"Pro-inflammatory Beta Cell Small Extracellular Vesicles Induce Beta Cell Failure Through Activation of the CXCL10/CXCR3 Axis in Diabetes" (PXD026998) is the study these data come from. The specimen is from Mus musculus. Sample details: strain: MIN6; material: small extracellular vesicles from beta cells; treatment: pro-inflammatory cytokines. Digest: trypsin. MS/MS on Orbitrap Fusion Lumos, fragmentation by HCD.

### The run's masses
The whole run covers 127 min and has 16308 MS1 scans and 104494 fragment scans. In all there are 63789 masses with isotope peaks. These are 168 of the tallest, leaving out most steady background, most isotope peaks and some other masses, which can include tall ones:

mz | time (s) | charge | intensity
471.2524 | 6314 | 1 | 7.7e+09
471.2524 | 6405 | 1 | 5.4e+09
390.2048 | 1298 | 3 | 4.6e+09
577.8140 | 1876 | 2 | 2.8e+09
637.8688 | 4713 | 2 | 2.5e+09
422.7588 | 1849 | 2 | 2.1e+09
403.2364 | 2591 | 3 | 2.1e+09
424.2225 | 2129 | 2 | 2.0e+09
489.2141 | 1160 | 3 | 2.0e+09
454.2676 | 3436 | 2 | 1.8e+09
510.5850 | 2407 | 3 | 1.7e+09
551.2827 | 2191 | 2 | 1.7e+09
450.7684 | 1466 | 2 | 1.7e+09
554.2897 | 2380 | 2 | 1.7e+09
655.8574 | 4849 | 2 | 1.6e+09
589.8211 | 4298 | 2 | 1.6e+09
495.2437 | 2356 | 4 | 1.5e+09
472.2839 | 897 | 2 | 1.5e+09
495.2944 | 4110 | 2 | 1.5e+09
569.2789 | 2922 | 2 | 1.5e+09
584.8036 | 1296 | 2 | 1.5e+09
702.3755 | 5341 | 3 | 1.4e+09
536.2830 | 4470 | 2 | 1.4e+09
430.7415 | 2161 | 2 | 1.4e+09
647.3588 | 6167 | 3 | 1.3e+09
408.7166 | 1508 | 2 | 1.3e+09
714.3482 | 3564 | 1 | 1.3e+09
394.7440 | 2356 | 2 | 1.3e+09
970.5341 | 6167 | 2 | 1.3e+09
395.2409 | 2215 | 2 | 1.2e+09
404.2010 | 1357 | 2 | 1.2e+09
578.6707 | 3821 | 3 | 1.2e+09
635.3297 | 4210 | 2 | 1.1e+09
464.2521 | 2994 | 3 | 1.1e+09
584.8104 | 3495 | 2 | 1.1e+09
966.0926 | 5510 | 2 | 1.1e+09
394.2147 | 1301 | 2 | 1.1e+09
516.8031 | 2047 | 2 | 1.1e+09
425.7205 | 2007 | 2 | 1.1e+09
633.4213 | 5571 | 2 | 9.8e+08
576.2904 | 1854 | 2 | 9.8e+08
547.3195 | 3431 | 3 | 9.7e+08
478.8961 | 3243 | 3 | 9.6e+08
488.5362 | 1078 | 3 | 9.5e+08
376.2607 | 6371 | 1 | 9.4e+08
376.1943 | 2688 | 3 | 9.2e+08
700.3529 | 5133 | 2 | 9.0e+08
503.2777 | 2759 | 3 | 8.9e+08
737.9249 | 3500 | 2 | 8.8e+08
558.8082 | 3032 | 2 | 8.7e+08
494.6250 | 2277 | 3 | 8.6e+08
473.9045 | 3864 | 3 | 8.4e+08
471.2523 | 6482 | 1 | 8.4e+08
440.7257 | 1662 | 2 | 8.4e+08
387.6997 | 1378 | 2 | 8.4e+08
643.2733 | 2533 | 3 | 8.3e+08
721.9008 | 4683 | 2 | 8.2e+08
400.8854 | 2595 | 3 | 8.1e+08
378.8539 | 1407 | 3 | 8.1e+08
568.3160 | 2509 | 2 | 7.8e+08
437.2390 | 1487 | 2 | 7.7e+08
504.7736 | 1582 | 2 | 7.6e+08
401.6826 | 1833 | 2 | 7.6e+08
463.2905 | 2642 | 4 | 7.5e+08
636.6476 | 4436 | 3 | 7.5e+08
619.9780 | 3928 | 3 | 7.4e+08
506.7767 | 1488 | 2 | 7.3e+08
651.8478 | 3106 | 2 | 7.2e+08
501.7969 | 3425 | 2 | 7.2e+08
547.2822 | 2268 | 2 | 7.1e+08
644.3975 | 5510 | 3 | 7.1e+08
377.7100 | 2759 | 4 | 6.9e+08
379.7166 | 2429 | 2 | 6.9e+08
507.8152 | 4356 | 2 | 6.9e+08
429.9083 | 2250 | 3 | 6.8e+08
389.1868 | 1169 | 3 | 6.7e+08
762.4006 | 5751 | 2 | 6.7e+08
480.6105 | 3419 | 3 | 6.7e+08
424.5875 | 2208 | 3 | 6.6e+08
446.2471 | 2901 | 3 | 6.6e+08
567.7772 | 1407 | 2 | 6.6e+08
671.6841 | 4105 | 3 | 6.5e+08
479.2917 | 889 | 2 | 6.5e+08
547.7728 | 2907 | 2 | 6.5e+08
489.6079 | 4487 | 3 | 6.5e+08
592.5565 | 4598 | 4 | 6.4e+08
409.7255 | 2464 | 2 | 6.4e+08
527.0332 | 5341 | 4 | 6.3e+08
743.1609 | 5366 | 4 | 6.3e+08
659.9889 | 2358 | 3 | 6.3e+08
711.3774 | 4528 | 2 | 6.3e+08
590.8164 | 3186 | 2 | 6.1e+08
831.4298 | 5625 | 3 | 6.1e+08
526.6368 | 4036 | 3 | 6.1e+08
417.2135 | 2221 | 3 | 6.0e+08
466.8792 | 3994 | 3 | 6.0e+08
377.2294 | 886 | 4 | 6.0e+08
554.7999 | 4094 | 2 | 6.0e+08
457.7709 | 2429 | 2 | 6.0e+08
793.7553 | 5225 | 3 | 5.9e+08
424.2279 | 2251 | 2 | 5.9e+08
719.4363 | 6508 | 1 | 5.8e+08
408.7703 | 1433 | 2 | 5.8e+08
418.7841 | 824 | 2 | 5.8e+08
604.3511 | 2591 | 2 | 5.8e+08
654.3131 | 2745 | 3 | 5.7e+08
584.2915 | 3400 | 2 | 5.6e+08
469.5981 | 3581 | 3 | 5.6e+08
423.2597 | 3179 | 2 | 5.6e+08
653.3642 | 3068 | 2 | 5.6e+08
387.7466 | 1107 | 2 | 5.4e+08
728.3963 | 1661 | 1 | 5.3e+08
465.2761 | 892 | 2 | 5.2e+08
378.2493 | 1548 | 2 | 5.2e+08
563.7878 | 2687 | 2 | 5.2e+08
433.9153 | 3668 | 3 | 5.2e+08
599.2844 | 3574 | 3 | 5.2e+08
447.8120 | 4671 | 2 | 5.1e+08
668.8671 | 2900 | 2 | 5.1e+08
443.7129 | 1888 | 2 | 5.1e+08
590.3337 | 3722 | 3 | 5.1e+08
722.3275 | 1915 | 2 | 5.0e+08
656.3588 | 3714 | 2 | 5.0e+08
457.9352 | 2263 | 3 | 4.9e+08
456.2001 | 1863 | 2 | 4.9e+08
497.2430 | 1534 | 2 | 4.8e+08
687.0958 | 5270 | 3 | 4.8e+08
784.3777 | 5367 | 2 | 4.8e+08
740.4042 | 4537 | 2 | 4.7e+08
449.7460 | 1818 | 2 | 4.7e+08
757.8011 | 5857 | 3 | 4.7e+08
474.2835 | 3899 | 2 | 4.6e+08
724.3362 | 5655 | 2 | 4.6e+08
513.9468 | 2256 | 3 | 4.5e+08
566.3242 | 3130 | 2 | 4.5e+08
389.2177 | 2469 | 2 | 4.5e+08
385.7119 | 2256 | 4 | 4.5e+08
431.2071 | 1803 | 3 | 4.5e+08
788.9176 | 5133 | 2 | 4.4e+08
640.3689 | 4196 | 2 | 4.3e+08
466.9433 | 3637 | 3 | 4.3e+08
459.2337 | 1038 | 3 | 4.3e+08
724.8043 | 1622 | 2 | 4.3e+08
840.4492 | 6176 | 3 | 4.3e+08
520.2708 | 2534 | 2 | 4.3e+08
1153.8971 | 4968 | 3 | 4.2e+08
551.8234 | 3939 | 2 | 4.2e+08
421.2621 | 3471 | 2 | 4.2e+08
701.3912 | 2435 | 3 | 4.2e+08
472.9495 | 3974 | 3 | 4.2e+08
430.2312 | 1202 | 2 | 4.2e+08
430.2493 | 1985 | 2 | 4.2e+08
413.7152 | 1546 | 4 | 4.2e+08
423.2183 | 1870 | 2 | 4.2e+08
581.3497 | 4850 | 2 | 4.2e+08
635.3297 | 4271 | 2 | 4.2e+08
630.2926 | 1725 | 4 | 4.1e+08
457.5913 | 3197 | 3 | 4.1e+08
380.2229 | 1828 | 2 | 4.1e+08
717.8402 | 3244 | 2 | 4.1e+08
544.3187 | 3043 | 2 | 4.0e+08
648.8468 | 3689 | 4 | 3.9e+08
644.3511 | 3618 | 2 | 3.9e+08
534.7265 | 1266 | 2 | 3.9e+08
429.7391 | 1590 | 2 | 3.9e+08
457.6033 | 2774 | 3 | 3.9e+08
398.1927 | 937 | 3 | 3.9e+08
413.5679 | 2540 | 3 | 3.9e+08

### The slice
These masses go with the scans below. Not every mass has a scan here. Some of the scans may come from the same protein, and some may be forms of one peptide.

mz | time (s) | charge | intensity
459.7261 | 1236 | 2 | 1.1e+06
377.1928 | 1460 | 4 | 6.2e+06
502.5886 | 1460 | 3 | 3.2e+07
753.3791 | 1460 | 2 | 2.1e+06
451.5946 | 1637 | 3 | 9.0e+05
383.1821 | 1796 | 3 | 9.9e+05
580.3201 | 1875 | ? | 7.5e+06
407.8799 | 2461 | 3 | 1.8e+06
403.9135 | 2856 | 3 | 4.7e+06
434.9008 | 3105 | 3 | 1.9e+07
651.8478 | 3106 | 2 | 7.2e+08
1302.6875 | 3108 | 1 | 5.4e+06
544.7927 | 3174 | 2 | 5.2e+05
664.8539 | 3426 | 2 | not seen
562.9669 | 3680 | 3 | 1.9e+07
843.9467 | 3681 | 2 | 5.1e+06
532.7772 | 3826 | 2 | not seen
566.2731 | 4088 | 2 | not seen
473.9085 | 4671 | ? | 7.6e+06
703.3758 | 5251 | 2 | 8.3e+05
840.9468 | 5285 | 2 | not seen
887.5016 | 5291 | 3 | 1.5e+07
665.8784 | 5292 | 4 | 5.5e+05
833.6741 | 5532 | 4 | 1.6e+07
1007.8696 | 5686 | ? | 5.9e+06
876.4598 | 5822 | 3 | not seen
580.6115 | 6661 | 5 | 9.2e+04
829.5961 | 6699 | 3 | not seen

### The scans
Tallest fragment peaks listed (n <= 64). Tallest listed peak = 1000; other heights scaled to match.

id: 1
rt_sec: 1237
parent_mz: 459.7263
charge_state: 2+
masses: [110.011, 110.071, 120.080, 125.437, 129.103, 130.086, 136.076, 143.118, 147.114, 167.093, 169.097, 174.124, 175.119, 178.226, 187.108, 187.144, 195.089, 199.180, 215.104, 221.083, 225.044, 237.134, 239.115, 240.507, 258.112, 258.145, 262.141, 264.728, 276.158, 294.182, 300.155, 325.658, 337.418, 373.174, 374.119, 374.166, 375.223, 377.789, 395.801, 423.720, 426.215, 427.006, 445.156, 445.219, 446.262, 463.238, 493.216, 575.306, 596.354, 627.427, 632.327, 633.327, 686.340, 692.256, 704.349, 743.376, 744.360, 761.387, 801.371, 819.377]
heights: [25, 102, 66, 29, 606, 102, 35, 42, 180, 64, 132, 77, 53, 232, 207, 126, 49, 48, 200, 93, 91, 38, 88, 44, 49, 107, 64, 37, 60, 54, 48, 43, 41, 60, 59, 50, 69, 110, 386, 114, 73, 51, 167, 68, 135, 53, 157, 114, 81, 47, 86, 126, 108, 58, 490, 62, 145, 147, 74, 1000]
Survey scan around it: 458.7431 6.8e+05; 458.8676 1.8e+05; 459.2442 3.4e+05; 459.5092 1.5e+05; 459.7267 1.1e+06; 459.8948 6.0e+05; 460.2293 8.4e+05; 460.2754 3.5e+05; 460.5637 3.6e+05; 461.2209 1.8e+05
Assignments: {"147.114": "y1 +K", "276.158": "y2 +E", "375.223": "y3 +V", "446.262": "y4 +A", "575.306": "y5 +E", "704.349": "y6 +E", "819.377": "y7 +D", "215.104": "b2 +VD", "129.103": "y1-H2O", "130.086": "y1-NH3", "258.145": "y2-H2O", "686.340": "y6-H2O", "801.371": "y7-H2O", "187.108": "a2", "300.155": "int(EAV)", "374.119": "int(DEE)", "445.156": "int(DEEA)"}
Candidate sequences:
1. VDEEAVEK | 0.99

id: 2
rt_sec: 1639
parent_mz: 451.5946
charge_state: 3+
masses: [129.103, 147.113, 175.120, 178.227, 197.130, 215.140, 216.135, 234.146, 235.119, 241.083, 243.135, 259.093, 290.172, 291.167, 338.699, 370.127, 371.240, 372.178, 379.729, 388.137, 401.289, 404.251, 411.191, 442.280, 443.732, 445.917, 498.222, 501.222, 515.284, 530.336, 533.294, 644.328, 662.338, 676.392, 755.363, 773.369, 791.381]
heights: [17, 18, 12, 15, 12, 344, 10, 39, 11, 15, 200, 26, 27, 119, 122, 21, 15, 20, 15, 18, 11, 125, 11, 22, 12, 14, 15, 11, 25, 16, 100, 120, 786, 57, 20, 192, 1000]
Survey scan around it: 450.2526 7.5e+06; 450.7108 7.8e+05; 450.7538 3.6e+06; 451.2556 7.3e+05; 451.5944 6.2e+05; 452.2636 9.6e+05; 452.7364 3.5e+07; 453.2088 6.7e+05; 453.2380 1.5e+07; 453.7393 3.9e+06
Assignments: {"175.120": "y1 +R", "401.289": "y3 +IL", "530.336": "y4 +E", "533.294": "b9++", "445.917": "precursor-NH3+++"}
Candidate sequences:
1. TERPPNKEILR | 0.90

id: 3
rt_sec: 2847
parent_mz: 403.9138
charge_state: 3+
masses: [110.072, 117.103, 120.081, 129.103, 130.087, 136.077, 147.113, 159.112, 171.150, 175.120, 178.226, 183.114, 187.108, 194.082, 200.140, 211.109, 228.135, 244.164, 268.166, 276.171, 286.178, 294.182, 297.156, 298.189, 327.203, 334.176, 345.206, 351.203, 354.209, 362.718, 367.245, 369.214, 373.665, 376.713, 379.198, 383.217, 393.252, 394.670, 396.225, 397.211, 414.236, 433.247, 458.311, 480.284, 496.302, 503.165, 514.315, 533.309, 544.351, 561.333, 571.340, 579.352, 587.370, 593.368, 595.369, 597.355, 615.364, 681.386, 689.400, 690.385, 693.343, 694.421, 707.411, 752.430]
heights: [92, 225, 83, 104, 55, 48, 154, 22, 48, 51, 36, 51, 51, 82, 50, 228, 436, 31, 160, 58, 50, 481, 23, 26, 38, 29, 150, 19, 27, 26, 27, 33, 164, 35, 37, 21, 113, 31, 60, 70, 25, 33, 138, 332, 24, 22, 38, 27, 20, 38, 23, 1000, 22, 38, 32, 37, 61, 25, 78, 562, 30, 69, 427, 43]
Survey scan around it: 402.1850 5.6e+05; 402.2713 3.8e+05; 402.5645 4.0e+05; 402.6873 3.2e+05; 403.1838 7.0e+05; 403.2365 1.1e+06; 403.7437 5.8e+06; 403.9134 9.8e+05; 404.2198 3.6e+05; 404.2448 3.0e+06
Assignments: {"175.120": "y1 +R", "458.311": "y4 +LAV", "595.369": "y5 +H", "298.189": "y5++", "367.245": "b3 +RPL", "514.315": "b4 +F", "615.364": "b5 +T", "752.430": "b6 +H", "376.713": "b6++", "496.302": "b4-H2O", "597.355": "b5-H2O", "587.370": "a5", "110.072": "immonium H", "120.081": "immonium F"}
Candidate sequences:
1. RPLFTHLAVR | 0.90

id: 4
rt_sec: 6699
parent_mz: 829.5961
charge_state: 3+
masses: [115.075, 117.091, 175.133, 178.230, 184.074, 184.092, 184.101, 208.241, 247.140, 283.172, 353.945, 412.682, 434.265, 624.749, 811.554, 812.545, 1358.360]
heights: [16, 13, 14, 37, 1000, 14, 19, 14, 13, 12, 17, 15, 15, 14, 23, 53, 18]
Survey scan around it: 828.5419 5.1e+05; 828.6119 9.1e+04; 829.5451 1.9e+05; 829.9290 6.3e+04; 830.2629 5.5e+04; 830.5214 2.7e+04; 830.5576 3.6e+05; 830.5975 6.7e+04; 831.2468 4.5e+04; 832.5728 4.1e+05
Assignments: no ion series assigned
Candidate sequences: unassigned

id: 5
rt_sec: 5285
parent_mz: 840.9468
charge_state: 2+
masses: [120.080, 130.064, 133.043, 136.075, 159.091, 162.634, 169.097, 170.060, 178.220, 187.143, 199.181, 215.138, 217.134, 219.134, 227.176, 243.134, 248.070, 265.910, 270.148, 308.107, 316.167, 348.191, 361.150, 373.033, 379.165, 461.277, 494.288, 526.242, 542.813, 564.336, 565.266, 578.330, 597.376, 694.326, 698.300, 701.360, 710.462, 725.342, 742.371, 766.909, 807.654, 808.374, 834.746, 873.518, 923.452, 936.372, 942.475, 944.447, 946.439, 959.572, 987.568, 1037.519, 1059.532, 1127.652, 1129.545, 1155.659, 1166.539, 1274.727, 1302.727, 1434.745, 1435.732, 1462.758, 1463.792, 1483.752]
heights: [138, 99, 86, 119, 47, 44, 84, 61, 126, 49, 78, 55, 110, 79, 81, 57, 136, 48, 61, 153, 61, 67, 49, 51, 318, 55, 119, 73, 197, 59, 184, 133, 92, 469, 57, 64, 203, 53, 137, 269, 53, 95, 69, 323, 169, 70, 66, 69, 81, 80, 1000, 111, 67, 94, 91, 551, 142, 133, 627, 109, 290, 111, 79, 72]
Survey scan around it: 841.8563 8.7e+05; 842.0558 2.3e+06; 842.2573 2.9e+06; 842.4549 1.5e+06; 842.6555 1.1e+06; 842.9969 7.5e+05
Assignments: {"219.134": "y2 +SL", "379.165": "y3 +C(+57.02)", "526.242": "y4 +F", "694.326": "y6 +PA", "808.374": "y7 +N", "597.376": "b5", "710.462": "b6 +L", "873.518": "b7 +Y", "987.568": "b8 +N", "494.288": "b8++", "542.813": "b9++ +P", "1155.659": "b10 +A", "578.330": "b10++", "1302.727": "b11 +F", "1462.758": "b12 +C(+57.02)", "959.572": "a8", "1274.727": "a11", "169.097": "int(PA)", "199.181": "int(LL-CO)", "215.138": "int(EL-CO)", "227.176": "int(LL)", "243.134": "int(EL)", "248.070": "int(C(+57.02)S)", "308.107": "int(FC(+57.02))", "316.167": "int(PAF)", "120.080": "immonium F", "133.043": "immonium C(cam)", "136.075": "immonium Y"}
Candidate sequences:
1. VRVELLYNPAFC(+57.02)SL | 0.99

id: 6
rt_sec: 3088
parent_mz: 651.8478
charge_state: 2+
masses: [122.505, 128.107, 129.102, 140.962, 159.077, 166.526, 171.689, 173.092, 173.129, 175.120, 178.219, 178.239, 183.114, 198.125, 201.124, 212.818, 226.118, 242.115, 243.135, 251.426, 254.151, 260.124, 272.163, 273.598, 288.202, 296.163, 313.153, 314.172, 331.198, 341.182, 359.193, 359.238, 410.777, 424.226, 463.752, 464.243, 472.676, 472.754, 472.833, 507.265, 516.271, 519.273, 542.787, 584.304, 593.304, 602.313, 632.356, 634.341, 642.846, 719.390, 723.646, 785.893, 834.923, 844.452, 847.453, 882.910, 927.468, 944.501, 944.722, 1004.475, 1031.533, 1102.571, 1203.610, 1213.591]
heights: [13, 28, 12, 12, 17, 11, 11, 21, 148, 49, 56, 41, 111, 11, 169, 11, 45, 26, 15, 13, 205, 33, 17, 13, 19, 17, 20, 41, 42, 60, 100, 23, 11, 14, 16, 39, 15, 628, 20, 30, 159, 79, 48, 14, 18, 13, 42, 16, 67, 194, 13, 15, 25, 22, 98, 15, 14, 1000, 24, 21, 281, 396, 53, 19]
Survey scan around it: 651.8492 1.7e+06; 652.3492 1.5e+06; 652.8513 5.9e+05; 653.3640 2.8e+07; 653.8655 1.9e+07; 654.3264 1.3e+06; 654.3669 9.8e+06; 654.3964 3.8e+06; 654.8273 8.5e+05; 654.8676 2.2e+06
Assignments: {"175.120": "y1 +R", "288.202": "y2 +L", "359.238": "y3 +A", "519.273": "y4 +C(+57.02)", "632.356": "y5 +L", "719.390": "y6 +S", "847.453": "y7 +Q", "424.226": "y7++", "944.501": "y8 +P", "472.754": "y8++", "1031.533": "y9 +S", "516.271": "y9++", "1102.571": "y10 +A", "1203.610": "y11 +T", "602.313": "y11++", "201.124": "b2 +VT", "272.163": "b3 +A", "359.193": "b4 +S", "584.304": "b6 +PQ", "927.468": "y8-NH3", "463.752": "y8-H2O++", "464.243": "y8-NH3++", "507.265": "y9-H2O++", "542.787": "y10-H2O++", "593.304": "y11-H2O++", "183.114": "b2-H2O", "254.151": "b3-H2O", "341.182": "b4-H2O", "173.129": "a2", "331.198": "a4", "642.846": "precursor-H2O++", "159.077": "int(AS)", "173.092": "int(TA)", "198.125": "int(PQ-CO)", "226.118": "int(PQ)", "242.115": "int(TAS-H2O)", "260.124": "int(TAS)", "313.153": "int(SPQ)"}
Candidate sequences:
1. VTASPQSLC(+57.02)ALR | 0.99

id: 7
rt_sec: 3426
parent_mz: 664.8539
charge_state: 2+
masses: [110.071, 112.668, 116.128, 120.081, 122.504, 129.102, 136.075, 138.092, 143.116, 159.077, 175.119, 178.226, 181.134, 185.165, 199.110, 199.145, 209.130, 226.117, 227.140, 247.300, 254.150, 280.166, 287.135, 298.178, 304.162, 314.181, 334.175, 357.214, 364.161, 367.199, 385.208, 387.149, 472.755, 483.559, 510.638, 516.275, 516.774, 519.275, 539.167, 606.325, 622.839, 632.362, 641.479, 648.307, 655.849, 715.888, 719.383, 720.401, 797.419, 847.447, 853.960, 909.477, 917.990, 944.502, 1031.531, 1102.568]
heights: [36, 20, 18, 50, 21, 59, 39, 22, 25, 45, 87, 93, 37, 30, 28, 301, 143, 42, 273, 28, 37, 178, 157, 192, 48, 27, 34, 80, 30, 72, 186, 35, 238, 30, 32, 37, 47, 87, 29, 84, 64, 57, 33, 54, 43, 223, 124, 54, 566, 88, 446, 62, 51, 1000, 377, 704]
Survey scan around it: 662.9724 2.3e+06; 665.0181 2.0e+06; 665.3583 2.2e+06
Compared with scan 6, the neutral mass is about 26.01 Da heavier. Shared peaks include that scan's y5, y6, y7, y8, y8++, y9, y9++ and y10. Shifted by that mass: that scan's b2 to 227.140, b3 to 298.178, b4 to 385.208.
Assignments: {"175.119": "y1 +R", "519.275": "y4 +C(+57.02)AL", "632.362": "y5 +L", "719.383": "y6 +S", "847.447": "y7 +Q", "944.502": "y8 +P", "472.755": "y8++", "1031.531": "y9 +S", "516.275": "y9++", "1102.568": "y10 +A", "227.140": "b2 +(+26.02)-VT", "298.178": "b3 +A", "385.208": "b4 +S", "209.130": "b2-H2O", "280.166": "b3-H2O", "367.199": "b4-H2O", "199.145": "a2", "357.214": "a4", "655.849": "precursor-H2O++", "159.077": "int(AS)", "226.117": "int(PQ)", "516.774": "y9++ isotope"}
Candidate sequences:
1. (+26.02)-VTASPQSLC(+57.02)ALR | 0.80
2. other | 0.20

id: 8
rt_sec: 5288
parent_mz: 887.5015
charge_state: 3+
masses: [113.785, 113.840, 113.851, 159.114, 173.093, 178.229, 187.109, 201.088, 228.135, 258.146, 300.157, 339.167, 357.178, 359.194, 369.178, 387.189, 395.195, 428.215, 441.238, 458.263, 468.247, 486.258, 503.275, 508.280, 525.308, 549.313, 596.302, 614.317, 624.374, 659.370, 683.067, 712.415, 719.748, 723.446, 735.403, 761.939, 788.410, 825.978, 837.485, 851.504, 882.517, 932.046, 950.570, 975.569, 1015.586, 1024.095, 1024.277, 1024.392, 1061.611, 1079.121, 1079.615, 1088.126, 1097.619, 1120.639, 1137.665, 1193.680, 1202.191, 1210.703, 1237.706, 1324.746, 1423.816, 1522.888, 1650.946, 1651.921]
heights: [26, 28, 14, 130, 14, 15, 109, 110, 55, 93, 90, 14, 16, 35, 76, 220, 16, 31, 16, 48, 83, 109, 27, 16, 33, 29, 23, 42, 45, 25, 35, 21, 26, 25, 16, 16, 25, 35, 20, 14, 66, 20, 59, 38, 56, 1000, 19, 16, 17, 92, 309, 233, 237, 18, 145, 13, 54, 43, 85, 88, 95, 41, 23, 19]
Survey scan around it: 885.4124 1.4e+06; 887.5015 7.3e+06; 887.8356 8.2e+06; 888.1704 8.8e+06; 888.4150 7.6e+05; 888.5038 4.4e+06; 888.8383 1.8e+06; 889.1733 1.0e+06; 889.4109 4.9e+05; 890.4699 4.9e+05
Assignments: {"659.370": "y5", "788.410": "y6 +E", "1097.619": "y9 +PLV", "549.313": "y9++", "1210.703": "y10 +L", "1324.746": "y11 +N", "1423.816": "y12 +V", "712.415": "y12++", "1522.888": "y13 +V", "761.939": "y13++", "1650.946": "y14 +Q", "825.978": "y14++", "882.517": "y15++ +L", "932.046": "y16++ +V", "975.569": "y17++ +S", "1024.095": "y18++ +P", "1088.126": "y19++ +Q", "1137.665": "y20++ +V", "1202.191": "y21++ +E", "1237.706": "y22++ +A", "187.109": "b2 +SV", "258.146": "b3 +A", "387.189": "b4 +E", "486.258": "b5 +V", "614.317": "b6 +Q", "1079.615": "b20++", "1193.680": "y10-NH3", "1015.586": "y18-NH3++", "1079.121": "y19-H2O++", "369.178": "b4-H2O", "468.247": "b5-H2O", "596.302": "b6-H2O", "159.114": "a2", "359.194": "a4", "458.263": "a5", "173.093": "int(AE-CO)", "201.088": "int(AE)", "228.135": "int(VQ)", "300.157": "int(VAE)", "339.167": "int(EVQ-H2O)", "357.178": "int(EVQ)", "428.215": "int(AEVQ)", "525.308": "int(PSVLQ)", "624.374": "int(PSVLQV)"}
Candidate sequences:
1. SVAEVQPSVLQVVNLPLVERPVC(+57.02)K | 0.99

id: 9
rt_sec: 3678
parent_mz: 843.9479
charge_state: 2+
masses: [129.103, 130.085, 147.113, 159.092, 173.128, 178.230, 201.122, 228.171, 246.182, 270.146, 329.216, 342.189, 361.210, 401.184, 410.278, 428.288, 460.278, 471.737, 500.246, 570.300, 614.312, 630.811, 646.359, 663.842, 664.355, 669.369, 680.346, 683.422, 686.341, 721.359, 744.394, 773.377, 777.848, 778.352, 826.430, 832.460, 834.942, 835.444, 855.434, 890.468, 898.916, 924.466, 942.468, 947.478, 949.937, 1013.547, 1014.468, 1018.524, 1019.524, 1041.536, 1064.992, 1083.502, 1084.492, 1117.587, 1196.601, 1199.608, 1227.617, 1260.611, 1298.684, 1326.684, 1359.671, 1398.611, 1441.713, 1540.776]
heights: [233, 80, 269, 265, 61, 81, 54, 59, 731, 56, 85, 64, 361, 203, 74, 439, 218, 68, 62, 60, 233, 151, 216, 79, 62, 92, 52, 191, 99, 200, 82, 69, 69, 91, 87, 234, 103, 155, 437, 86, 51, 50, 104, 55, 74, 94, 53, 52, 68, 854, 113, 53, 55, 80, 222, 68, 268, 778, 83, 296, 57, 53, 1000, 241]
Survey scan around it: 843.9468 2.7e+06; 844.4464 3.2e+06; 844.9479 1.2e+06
Assignments: {"147.113": "y1 +K", "246.182": "y2 +V", "361.210": "y3 +D", "460.278": "y4 +V", "646.359": "y5 +W", "832.460": "y7 +SV", "947.478": "y8 +D", "1018.524": "y9 +A", "1117.587": "y10 +V", "342.189": "b3 +GQR", "570.300": "b5 +EV", "669.369": "b6 +V", "855.434": "b8 +AD", "942.468": "b9 +S", "471.737": "b9++", "1041.536": "b10 +V", "1227.617": "b11 +W", "614.312": "b11++", "1326.684": "b12 +V", "663.842": "b12++", "1441.713": "b13 +D", "721.359": "b13++", "1540.776": "b14 +V", "129.103": "y1-H2O", "130.085": "y1-NH3", "228.171": "y2-H2O", "664.355": "y12-H2O++", "1013.547": "a10", "1298.684": "a12", "834.942": "precursor-H2O++", "401.184": "int(WVD)", "159.092": "immonium W", "835.444": "precursor-H2O++ isotope"}
Candidate sequences:
1. GQREVVADSVWVDVK | 0.99

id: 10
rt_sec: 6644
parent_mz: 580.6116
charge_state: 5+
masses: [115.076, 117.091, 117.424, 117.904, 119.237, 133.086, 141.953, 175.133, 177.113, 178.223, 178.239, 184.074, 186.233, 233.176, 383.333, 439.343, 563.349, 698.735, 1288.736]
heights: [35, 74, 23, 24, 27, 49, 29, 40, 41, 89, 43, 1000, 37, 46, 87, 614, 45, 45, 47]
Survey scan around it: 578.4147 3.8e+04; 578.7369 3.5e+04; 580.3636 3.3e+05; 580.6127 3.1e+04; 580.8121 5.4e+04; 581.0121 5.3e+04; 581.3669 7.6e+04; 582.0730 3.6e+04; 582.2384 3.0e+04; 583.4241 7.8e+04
Assignments: no ion series assigned
Candidate sequences: not identified

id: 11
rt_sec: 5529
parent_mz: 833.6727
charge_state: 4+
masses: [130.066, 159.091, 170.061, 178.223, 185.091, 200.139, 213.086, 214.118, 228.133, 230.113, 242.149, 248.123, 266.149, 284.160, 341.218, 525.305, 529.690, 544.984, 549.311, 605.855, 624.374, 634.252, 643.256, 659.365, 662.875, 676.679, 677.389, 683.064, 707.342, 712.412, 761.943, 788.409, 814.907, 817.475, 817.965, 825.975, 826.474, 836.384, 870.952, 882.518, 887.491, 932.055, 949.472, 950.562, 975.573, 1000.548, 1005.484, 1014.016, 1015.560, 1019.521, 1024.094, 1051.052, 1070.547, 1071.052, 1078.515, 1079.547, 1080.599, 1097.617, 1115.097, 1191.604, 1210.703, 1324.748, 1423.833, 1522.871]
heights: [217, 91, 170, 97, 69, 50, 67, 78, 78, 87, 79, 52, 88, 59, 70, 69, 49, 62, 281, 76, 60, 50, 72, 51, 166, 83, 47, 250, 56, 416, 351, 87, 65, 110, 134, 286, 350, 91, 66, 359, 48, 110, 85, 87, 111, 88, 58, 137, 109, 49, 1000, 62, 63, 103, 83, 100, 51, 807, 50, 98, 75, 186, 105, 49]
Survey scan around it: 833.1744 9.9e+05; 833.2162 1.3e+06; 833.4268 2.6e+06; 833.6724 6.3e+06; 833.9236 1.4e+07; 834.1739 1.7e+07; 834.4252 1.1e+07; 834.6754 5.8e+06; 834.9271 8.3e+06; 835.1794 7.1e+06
Assignments: {"707.342": "y6", "836.384": "y7 +E", "949.472": "y8 +L", "1078.515": "y9 +E", "1191.604": "y10 +L", "814.907": "b15++", "676.679": "b19+++", "1071.052": "b20++ +L"}
Candidate sequences:
1. IVKPN(+0.98)GEKPDEFESGISQALLELEMNSDLK | 0.35
2. IVKPNGEKPDEFESGISQALLELEMNSDLK at M+1 | 0.15
3. IVKPNGEKPDEFESGISQ(+0.98)ALLELEMNSDLK | 0.05
4. other | 0.45

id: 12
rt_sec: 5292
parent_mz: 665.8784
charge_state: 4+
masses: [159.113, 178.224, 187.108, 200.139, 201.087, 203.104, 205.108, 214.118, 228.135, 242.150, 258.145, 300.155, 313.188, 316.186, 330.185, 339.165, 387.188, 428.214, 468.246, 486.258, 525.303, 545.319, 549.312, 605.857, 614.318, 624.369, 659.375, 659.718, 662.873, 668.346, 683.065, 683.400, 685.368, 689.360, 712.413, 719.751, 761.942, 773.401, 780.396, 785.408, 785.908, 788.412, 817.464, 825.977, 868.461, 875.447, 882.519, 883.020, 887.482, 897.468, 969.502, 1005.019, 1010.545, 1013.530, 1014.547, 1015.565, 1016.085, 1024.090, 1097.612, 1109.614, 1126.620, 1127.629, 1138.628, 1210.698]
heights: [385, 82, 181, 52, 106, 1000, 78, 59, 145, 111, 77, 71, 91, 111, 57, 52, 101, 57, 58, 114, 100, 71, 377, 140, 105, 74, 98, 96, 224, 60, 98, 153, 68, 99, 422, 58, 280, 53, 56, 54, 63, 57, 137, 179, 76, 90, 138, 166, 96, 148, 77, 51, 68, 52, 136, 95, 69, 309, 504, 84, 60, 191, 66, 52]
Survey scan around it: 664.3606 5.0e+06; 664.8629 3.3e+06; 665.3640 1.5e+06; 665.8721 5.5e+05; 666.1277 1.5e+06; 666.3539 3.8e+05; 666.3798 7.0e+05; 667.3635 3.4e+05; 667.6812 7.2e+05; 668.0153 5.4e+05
Same neutral mass as scan 8, in a different charge state and at about the same time. Shared peaks include scan 8's y9, y9++, y10, y12++, y13++, y14++, y15++ and y18++.
Assignments: {"659.375": "y5", "330.185": "y5++", "788.412": "y6 +E", "887.482": "y7 +V", "1097.612": "y9 +PL", "549.312": "y9++", "1210.698": "y10 +L", "605.857": "y10++", "662.873": "y11++ +N", "712.413": "y12++ +V", "761.942": "y13++ +V", "825.977": "y14++ +Q", "882.519": "y15++ +L", "1024.090": "y18++ +PSV", "683.065": "y18+++", "187.108": "b2 +SV", "258.145": "b3 +A", "387.188": "b4 +E", "486.258": "b5 +V", "614.318": "b6 +Q", "897.468": "b9 +PSV", "1010.545": "b10 +L", "1138.628": "b11 +Q", "817.464": "y14-NH3++", "1015.565": "y18-NH3++", "468.246": "b5-H2O", "780.396": "b8-H2O", "159.113": "a2", "200.139": "int(VQ-CO)", "201.087": "int(AE)", "214.118": "int(VN)", "228.135": "int(VQ)", "242.150": "int(LQ)", "300.155": "int(VAE)", "313.188": "int(VVN)", "428.214": "int(AEVQ)", "525.303": "int(PSVLQ)", "624.369": "int(PSVLQV)", "683.400": "y18+++ isotope", "883.020": "y15++ isotope"}
Candidate sequences:
1. SVAEVQPSVLQVVNLPLVERPVC(+57.02)K | 0.99

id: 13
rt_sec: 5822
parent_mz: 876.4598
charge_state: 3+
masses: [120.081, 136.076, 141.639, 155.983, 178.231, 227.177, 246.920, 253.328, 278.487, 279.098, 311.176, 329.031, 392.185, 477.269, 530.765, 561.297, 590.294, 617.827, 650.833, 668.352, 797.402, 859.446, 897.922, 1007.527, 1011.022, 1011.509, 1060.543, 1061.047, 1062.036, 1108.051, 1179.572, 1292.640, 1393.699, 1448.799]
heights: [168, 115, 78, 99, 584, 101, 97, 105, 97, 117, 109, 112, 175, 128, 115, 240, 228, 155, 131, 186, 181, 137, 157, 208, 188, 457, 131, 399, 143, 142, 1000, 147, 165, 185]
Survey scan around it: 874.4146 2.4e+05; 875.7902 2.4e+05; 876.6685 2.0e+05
Assignments: {"1179.572": "y9", "590.294": "y9++", "1292.640": "y10 +L", "1393.699": "y11 +T", "311.176": "b4", "797.402": "b8", "1007.527": "b10 +PL", "561.297": "b11++ +N", "617.827": "b12++ +I", "668.352": "b13++ +T", "1448.799": "b14 +L", "279.098": "int(DY)", "120.081": "immonium F", "136.076": "immonium Y"}
Candidate sequences:
1. AAAPDRTNPLNITLPFSFIDYYK | 0.90

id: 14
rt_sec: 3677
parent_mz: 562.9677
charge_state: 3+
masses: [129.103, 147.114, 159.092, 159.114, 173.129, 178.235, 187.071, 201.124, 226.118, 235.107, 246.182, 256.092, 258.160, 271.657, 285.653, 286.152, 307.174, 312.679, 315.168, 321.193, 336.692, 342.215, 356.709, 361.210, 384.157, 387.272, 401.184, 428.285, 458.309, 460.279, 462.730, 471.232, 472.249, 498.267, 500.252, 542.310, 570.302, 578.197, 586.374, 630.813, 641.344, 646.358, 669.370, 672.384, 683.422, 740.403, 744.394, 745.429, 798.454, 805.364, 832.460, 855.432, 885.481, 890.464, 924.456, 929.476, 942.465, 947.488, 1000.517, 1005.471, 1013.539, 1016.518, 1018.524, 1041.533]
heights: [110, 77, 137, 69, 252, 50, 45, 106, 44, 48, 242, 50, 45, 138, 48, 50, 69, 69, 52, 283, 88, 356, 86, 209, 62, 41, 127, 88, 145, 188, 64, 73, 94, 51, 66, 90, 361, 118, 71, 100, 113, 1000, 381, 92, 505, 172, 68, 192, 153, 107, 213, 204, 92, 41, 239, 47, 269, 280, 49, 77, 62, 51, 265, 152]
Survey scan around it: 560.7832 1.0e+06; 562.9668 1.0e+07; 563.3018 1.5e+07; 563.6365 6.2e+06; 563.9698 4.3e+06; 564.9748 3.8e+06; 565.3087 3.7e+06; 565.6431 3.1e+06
Same neutral mass as scan 9, at another charge and at about the same time. Recurring here: that scan's y1, y2, y3, y4, y5, y7, y8 and y9.
Assignments: {"147.114": "y1 +K", "246.182": "y2 +V", "361.210": "y3 +D", "460.279": "y4 +V", "646.358": "y5 +W", "745.429": "y6 +V", "832.460": "y7 +S", "947.488": "y8 +D", "1018.524": "y9 +A", "471.232": "b4", "570.302": "b5 +V", "285.653": "b5++", "669.370": "b6 +V", "740.403": "b7 +A", "855.432": "b8 +D", "942.465": "b9 +S", "1041.533": "b10 +V", "129.103": "y1-H2O", "315.168": "y5-NH3++", "929.476": "y8-H2O", "1000.517": "y9-H2O", "924.456": "b9-H2O", "462.730": "b9-H2O++", "542.310": "a5", "1013.539": "a10", "187.071": "int(AD)", "286.152": "int(RE)", "401.184": "int(WVD)", "500.252": "int(VWVD)", "159.092": "immonium W"}
Candidate sequences:
1. GQREVVADSVWVDVK | 0.99
Probably co-isolated: TVKVPM(+15.99)MSDPQAVLR (3+), giving b2 201.124, y3 387.272, b4 428.285, y4 458.309, y6 683.422, y7 798.454, y8 885.481, y9 1016.518

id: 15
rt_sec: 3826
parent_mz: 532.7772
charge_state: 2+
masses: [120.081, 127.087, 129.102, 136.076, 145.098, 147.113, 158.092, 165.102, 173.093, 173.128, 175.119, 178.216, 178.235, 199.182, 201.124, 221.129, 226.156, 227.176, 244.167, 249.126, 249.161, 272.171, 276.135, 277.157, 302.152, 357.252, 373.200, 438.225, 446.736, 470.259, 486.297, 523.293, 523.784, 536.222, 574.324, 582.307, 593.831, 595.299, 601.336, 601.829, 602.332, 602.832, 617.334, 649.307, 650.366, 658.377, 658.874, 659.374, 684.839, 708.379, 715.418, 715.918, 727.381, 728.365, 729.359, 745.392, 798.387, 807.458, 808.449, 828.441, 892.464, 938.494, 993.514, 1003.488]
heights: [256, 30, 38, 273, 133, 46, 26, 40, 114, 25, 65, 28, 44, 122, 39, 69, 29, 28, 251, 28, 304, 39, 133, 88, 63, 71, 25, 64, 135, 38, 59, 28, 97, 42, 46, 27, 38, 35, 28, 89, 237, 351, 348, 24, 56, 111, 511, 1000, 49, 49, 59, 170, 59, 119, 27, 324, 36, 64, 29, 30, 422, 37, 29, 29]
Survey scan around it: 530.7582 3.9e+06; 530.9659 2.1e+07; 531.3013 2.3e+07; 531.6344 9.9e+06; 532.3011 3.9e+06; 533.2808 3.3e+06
Assignments: {"147.113": "y1 +K", "244.167": "y2 +P", "357.252": "y3 +L", "486.297": "y4 +E", "617.334": "y5 +M", "745.392": "y6 +Q", "373.200": "y6++", "892.464": "y7 +F", "446.736": "y7++", "993.514": "y8 +T", "173.093": "b2 +AT", "129.102": "y1-H2O", "226.156": "y2-H2O", "727.381": "y6-H2O", "728.365": "y6-NH3", "438.225": "y7-NH3++", "302.152": "b3-H2O", "145.098": "a2", "536.222": "int(FQME)", "120.081": "immonium F"}
Candidate sequences:
1. ATFQMELPK | 0.99

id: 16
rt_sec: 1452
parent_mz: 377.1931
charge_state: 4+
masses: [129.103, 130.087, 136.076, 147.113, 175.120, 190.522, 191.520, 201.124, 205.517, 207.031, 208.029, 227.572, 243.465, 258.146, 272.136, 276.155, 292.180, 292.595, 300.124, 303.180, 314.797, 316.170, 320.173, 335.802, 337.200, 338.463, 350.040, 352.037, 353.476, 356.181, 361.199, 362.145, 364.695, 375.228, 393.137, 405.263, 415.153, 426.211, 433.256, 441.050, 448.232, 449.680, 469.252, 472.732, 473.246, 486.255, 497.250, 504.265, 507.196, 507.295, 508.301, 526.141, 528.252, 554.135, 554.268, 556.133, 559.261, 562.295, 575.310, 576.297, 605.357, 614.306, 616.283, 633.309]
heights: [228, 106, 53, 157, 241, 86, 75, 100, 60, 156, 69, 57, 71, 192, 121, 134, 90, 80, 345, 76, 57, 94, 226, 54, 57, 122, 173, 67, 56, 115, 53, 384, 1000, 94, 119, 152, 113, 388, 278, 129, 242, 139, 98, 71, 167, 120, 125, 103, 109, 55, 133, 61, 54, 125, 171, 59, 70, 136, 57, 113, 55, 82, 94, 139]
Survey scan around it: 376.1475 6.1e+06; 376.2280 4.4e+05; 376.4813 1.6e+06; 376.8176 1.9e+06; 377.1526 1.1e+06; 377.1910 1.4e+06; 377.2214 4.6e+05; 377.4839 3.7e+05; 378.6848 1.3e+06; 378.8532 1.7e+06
Assignments: {"175.120": "y1 +R", "316.170": "y5++", "364.695": "y6++ +P", "243.465": "y6+++", "472.732": "y8++ +TD", "320.173": "b2 +RY", "433.256": "b3 +I", "562.295": "b4 +E", "272.136": "y2-H2O", "614.306": "y5-NH3", "356.181": "y6-NH3++", "528.252": "y9-H2O++", "292.180": "a2", "405.263": "a3", "554.268": "int(PANRD)", "136.076": "immonium Y"}
Candidate sequences:
1. RYIETDPANRDR | 0.99

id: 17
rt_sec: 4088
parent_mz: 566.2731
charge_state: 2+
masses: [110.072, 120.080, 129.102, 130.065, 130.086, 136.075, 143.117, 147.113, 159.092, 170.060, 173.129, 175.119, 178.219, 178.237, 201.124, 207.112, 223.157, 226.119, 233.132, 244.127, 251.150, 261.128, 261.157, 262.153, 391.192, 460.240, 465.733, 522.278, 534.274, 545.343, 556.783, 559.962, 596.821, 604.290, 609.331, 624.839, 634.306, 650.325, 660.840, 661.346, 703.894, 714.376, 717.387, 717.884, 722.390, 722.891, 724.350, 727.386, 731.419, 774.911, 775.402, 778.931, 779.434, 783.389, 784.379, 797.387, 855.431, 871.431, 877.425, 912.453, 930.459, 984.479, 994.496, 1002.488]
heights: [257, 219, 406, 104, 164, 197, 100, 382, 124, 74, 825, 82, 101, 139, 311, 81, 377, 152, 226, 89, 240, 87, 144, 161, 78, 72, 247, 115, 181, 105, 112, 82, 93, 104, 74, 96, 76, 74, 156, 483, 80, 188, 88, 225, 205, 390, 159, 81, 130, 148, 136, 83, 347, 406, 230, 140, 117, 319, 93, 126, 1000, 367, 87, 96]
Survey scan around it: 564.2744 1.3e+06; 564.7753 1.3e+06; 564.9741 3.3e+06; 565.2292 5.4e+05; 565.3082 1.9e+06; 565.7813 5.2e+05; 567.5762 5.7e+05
Assignments: no ion series assigned
Candidate sequences: no reliable match

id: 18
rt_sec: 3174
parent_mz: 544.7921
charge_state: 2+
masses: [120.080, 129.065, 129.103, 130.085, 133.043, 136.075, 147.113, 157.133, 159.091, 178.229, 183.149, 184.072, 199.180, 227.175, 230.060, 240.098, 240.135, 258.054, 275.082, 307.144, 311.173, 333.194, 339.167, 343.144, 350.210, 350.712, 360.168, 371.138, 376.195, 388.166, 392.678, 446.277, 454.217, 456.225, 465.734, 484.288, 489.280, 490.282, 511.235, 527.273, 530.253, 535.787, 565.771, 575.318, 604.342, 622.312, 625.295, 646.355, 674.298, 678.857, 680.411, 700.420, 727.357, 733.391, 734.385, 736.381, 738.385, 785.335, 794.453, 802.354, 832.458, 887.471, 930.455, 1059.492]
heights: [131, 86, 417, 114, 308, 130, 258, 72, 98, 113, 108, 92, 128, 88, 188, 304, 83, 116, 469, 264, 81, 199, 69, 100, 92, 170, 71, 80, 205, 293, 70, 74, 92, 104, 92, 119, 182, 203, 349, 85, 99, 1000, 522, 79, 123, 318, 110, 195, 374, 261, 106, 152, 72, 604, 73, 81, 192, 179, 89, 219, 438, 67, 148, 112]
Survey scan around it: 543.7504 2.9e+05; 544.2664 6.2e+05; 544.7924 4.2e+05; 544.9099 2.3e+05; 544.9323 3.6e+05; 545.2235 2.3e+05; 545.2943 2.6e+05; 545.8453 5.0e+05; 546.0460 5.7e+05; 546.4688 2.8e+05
Assignments: {"147.113": "y1 +K", "333.194": "y2 +W", "446.277": "y3 +L", "575.318": "y4 +E", "646.355": "y5 +A", "733.391": "y6 +S", "832.458": "y7 +V", "129.103": "y1-H2O", "130.085": "y1-NH3", "240.098": "b2-NH3", "339.167": "b3-NH3", "625.295": "b6-H2O", "738.385": "b7-H2O", "535.787": "precursor-H2O++", "159.091": "immonium W"}
Candidate sequences:
1. QQVSAELWK | 0.99

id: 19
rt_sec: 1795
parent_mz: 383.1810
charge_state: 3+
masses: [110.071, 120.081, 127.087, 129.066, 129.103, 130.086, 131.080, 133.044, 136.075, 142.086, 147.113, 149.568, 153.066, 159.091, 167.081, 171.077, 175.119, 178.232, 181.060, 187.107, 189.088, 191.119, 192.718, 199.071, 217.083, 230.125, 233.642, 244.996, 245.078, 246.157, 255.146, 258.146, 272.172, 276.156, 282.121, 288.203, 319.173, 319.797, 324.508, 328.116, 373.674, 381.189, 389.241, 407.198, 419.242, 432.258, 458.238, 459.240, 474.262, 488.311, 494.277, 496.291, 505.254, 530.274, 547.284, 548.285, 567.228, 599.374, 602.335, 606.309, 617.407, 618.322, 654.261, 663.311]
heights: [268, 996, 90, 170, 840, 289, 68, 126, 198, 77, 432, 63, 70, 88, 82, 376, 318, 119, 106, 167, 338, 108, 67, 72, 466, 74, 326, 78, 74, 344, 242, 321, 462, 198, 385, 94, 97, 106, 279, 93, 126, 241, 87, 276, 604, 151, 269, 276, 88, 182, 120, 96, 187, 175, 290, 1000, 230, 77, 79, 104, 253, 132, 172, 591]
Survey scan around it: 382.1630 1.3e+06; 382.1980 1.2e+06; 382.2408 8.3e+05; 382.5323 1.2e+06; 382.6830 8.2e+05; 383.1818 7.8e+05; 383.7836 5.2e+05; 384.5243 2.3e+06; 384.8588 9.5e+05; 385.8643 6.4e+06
Assignments: {"147.113": "y1 +K", "276.156": "y2 +E", "407.198": "y3 +M", "567.228": "y4 +C(+57.02)", "654.261": "y5 +S", "282.121": "b3 +GSH", "381.189": "b4 +V", "494.277": "b5 +L", "129.103": "y1-H2O", "130.086": "y1-NH3", "258.146": "y2-H2O", "110.071": "immonium H", "133.044": "immonium C(cam)"}
Candidate sequences:
1. GSHVLSC(+57.02)MEK | 0.99

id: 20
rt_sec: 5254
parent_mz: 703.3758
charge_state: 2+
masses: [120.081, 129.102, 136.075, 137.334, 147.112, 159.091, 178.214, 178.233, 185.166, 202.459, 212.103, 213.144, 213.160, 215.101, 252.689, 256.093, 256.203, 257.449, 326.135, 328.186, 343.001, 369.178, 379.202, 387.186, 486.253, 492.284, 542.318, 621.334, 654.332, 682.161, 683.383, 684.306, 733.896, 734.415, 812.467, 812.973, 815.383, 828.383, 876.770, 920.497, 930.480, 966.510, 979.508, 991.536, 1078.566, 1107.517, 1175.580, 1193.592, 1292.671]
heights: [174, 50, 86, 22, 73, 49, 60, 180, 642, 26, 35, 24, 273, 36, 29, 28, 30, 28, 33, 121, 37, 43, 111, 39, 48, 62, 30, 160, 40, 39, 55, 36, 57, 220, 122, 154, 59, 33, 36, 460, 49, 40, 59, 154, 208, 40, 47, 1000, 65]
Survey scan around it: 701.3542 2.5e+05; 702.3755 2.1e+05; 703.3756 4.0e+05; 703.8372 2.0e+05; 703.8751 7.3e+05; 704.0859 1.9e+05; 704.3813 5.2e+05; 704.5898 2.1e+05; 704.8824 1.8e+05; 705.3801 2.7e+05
Assignments: {"147.112": "y1 +K", "379.202": "y3 +MT", "492.284": "y4 +I", "621.334": "y5 +E", "734.415": "y6 +L", "920.497": "y7 +W", "991.536": "y8 +A", "1078.566": "y9 +S", "1193.592": "y10 +D", "1292.671": "y11 +V", "213.160": "b2 +LV", "328.186": "b3 +D", "486.253": "b5 +SA", "129.102": "y1-H2O", "1175.580": "y10-H2O", "654.332": "b6-H2O", "185.166": "a2", "159.091": "immonium W"}
Candidate sequences:
1. LVDSAWLEIMTK | 0.99

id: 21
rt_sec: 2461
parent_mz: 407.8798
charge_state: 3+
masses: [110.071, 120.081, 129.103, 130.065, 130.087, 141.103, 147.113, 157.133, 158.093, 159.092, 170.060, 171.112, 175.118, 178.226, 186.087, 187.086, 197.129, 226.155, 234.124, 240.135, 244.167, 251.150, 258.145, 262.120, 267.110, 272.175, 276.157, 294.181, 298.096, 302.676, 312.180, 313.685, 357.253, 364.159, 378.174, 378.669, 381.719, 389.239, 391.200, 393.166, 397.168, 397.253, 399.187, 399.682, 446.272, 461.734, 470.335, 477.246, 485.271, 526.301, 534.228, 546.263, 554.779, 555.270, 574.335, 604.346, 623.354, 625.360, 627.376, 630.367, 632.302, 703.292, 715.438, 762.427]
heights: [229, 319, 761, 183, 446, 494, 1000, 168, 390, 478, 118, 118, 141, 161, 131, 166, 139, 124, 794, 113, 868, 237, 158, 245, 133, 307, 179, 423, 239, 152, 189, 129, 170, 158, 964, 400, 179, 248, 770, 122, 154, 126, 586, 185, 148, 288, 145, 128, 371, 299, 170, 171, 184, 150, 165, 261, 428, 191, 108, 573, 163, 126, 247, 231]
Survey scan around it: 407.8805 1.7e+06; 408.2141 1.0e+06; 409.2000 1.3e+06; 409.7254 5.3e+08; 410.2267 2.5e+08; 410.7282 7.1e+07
Assignments: {"147.113": "y1 +K", "276.157": "y2 +E", "389.239": "y3 +L", "526.301": "y4 +H", "762.427": "y6 +HV", "381.719": "y6++", "461.734": "y7++ +C(+57.02)", "554.779": "y8++ +W", "129.103": "y1-H2O", "130.087": "y1-NH3", "258.145": "y2-H2O", "546.263": "y8-NH3++", "272.175": "a2", "397.168": "int(C(+57.02)HV)", "534.228": "int(C(+57.02)HVH)", "110.071": "immonium H", "159.092": "immonium W"}
Candidate sequences:
1. LWC(+57.02)HVHLEK | 0.99

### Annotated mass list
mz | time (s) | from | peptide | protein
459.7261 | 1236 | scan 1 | VDEEAVEK | Baz1b
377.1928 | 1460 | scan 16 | RYIETDPANRDR | -
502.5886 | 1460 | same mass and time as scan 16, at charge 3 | RYIETDPANRDR | -
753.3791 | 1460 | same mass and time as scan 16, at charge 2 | RYIETDPANRDR | -
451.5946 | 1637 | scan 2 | TERPPNKEILR | Baz1b
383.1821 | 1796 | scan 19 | GSHVLSC(+57.02)MEK | Baz1b
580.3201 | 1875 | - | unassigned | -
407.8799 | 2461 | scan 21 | LWC(+57.02)HVHLEK | Baz1b
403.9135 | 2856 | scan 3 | RPLFTHLAVR | -
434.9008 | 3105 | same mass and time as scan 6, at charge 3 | VTASPQSLC(+57.02)ALR | -
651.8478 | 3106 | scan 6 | VTASPQSLC(+57.02)ALR | -
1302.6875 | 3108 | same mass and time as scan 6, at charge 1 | VTASPQSLC(+57.02)ALR | -
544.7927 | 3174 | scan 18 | QQVSAELWK | Baz1b
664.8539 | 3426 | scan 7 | (+26.02)-VTASPQSLC(+57.02)ALR (uncertain) | -
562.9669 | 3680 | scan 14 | GQREVVADSVWVDVK | -
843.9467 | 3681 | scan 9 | GQREVVADSVWVDVK | -
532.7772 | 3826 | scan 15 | ATFQMELPK | -
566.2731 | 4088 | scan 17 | unassigned | -
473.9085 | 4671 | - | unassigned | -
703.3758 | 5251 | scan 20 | LVDSAWLEIMTK | Baz1b
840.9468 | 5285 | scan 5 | VRVELLYNPAFC(+57.02)SL | -
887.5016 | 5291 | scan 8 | SVAEVQPSVLQVVNLPLVERPVC(+57.02)K | -
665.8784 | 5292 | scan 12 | SVAEVQPSVLQVVNLPLVERPVC(+57.02)K | -
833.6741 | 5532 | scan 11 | IVKPN(+0.98)GEKPDEFESGISQALLELEMNSDLK (only a guess) | Rps7, if the peptide is right
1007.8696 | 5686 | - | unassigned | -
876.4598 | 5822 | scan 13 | AAAPDRTNPLNITLPFSFIDYYK | Hspa12a
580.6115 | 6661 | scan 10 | unassigned | -
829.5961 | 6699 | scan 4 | unassigned | -

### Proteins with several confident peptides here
- Scans 1, 2, 18, 19, 20 and 21: 6 peptides of Tyrosine-protein kinase BAZ1B (Baz1b, Q9Z277). These scans cover residues 102-113, 143-150, 244-254, 336-344, 771-779 and 1418-1427 of its 1479 residues.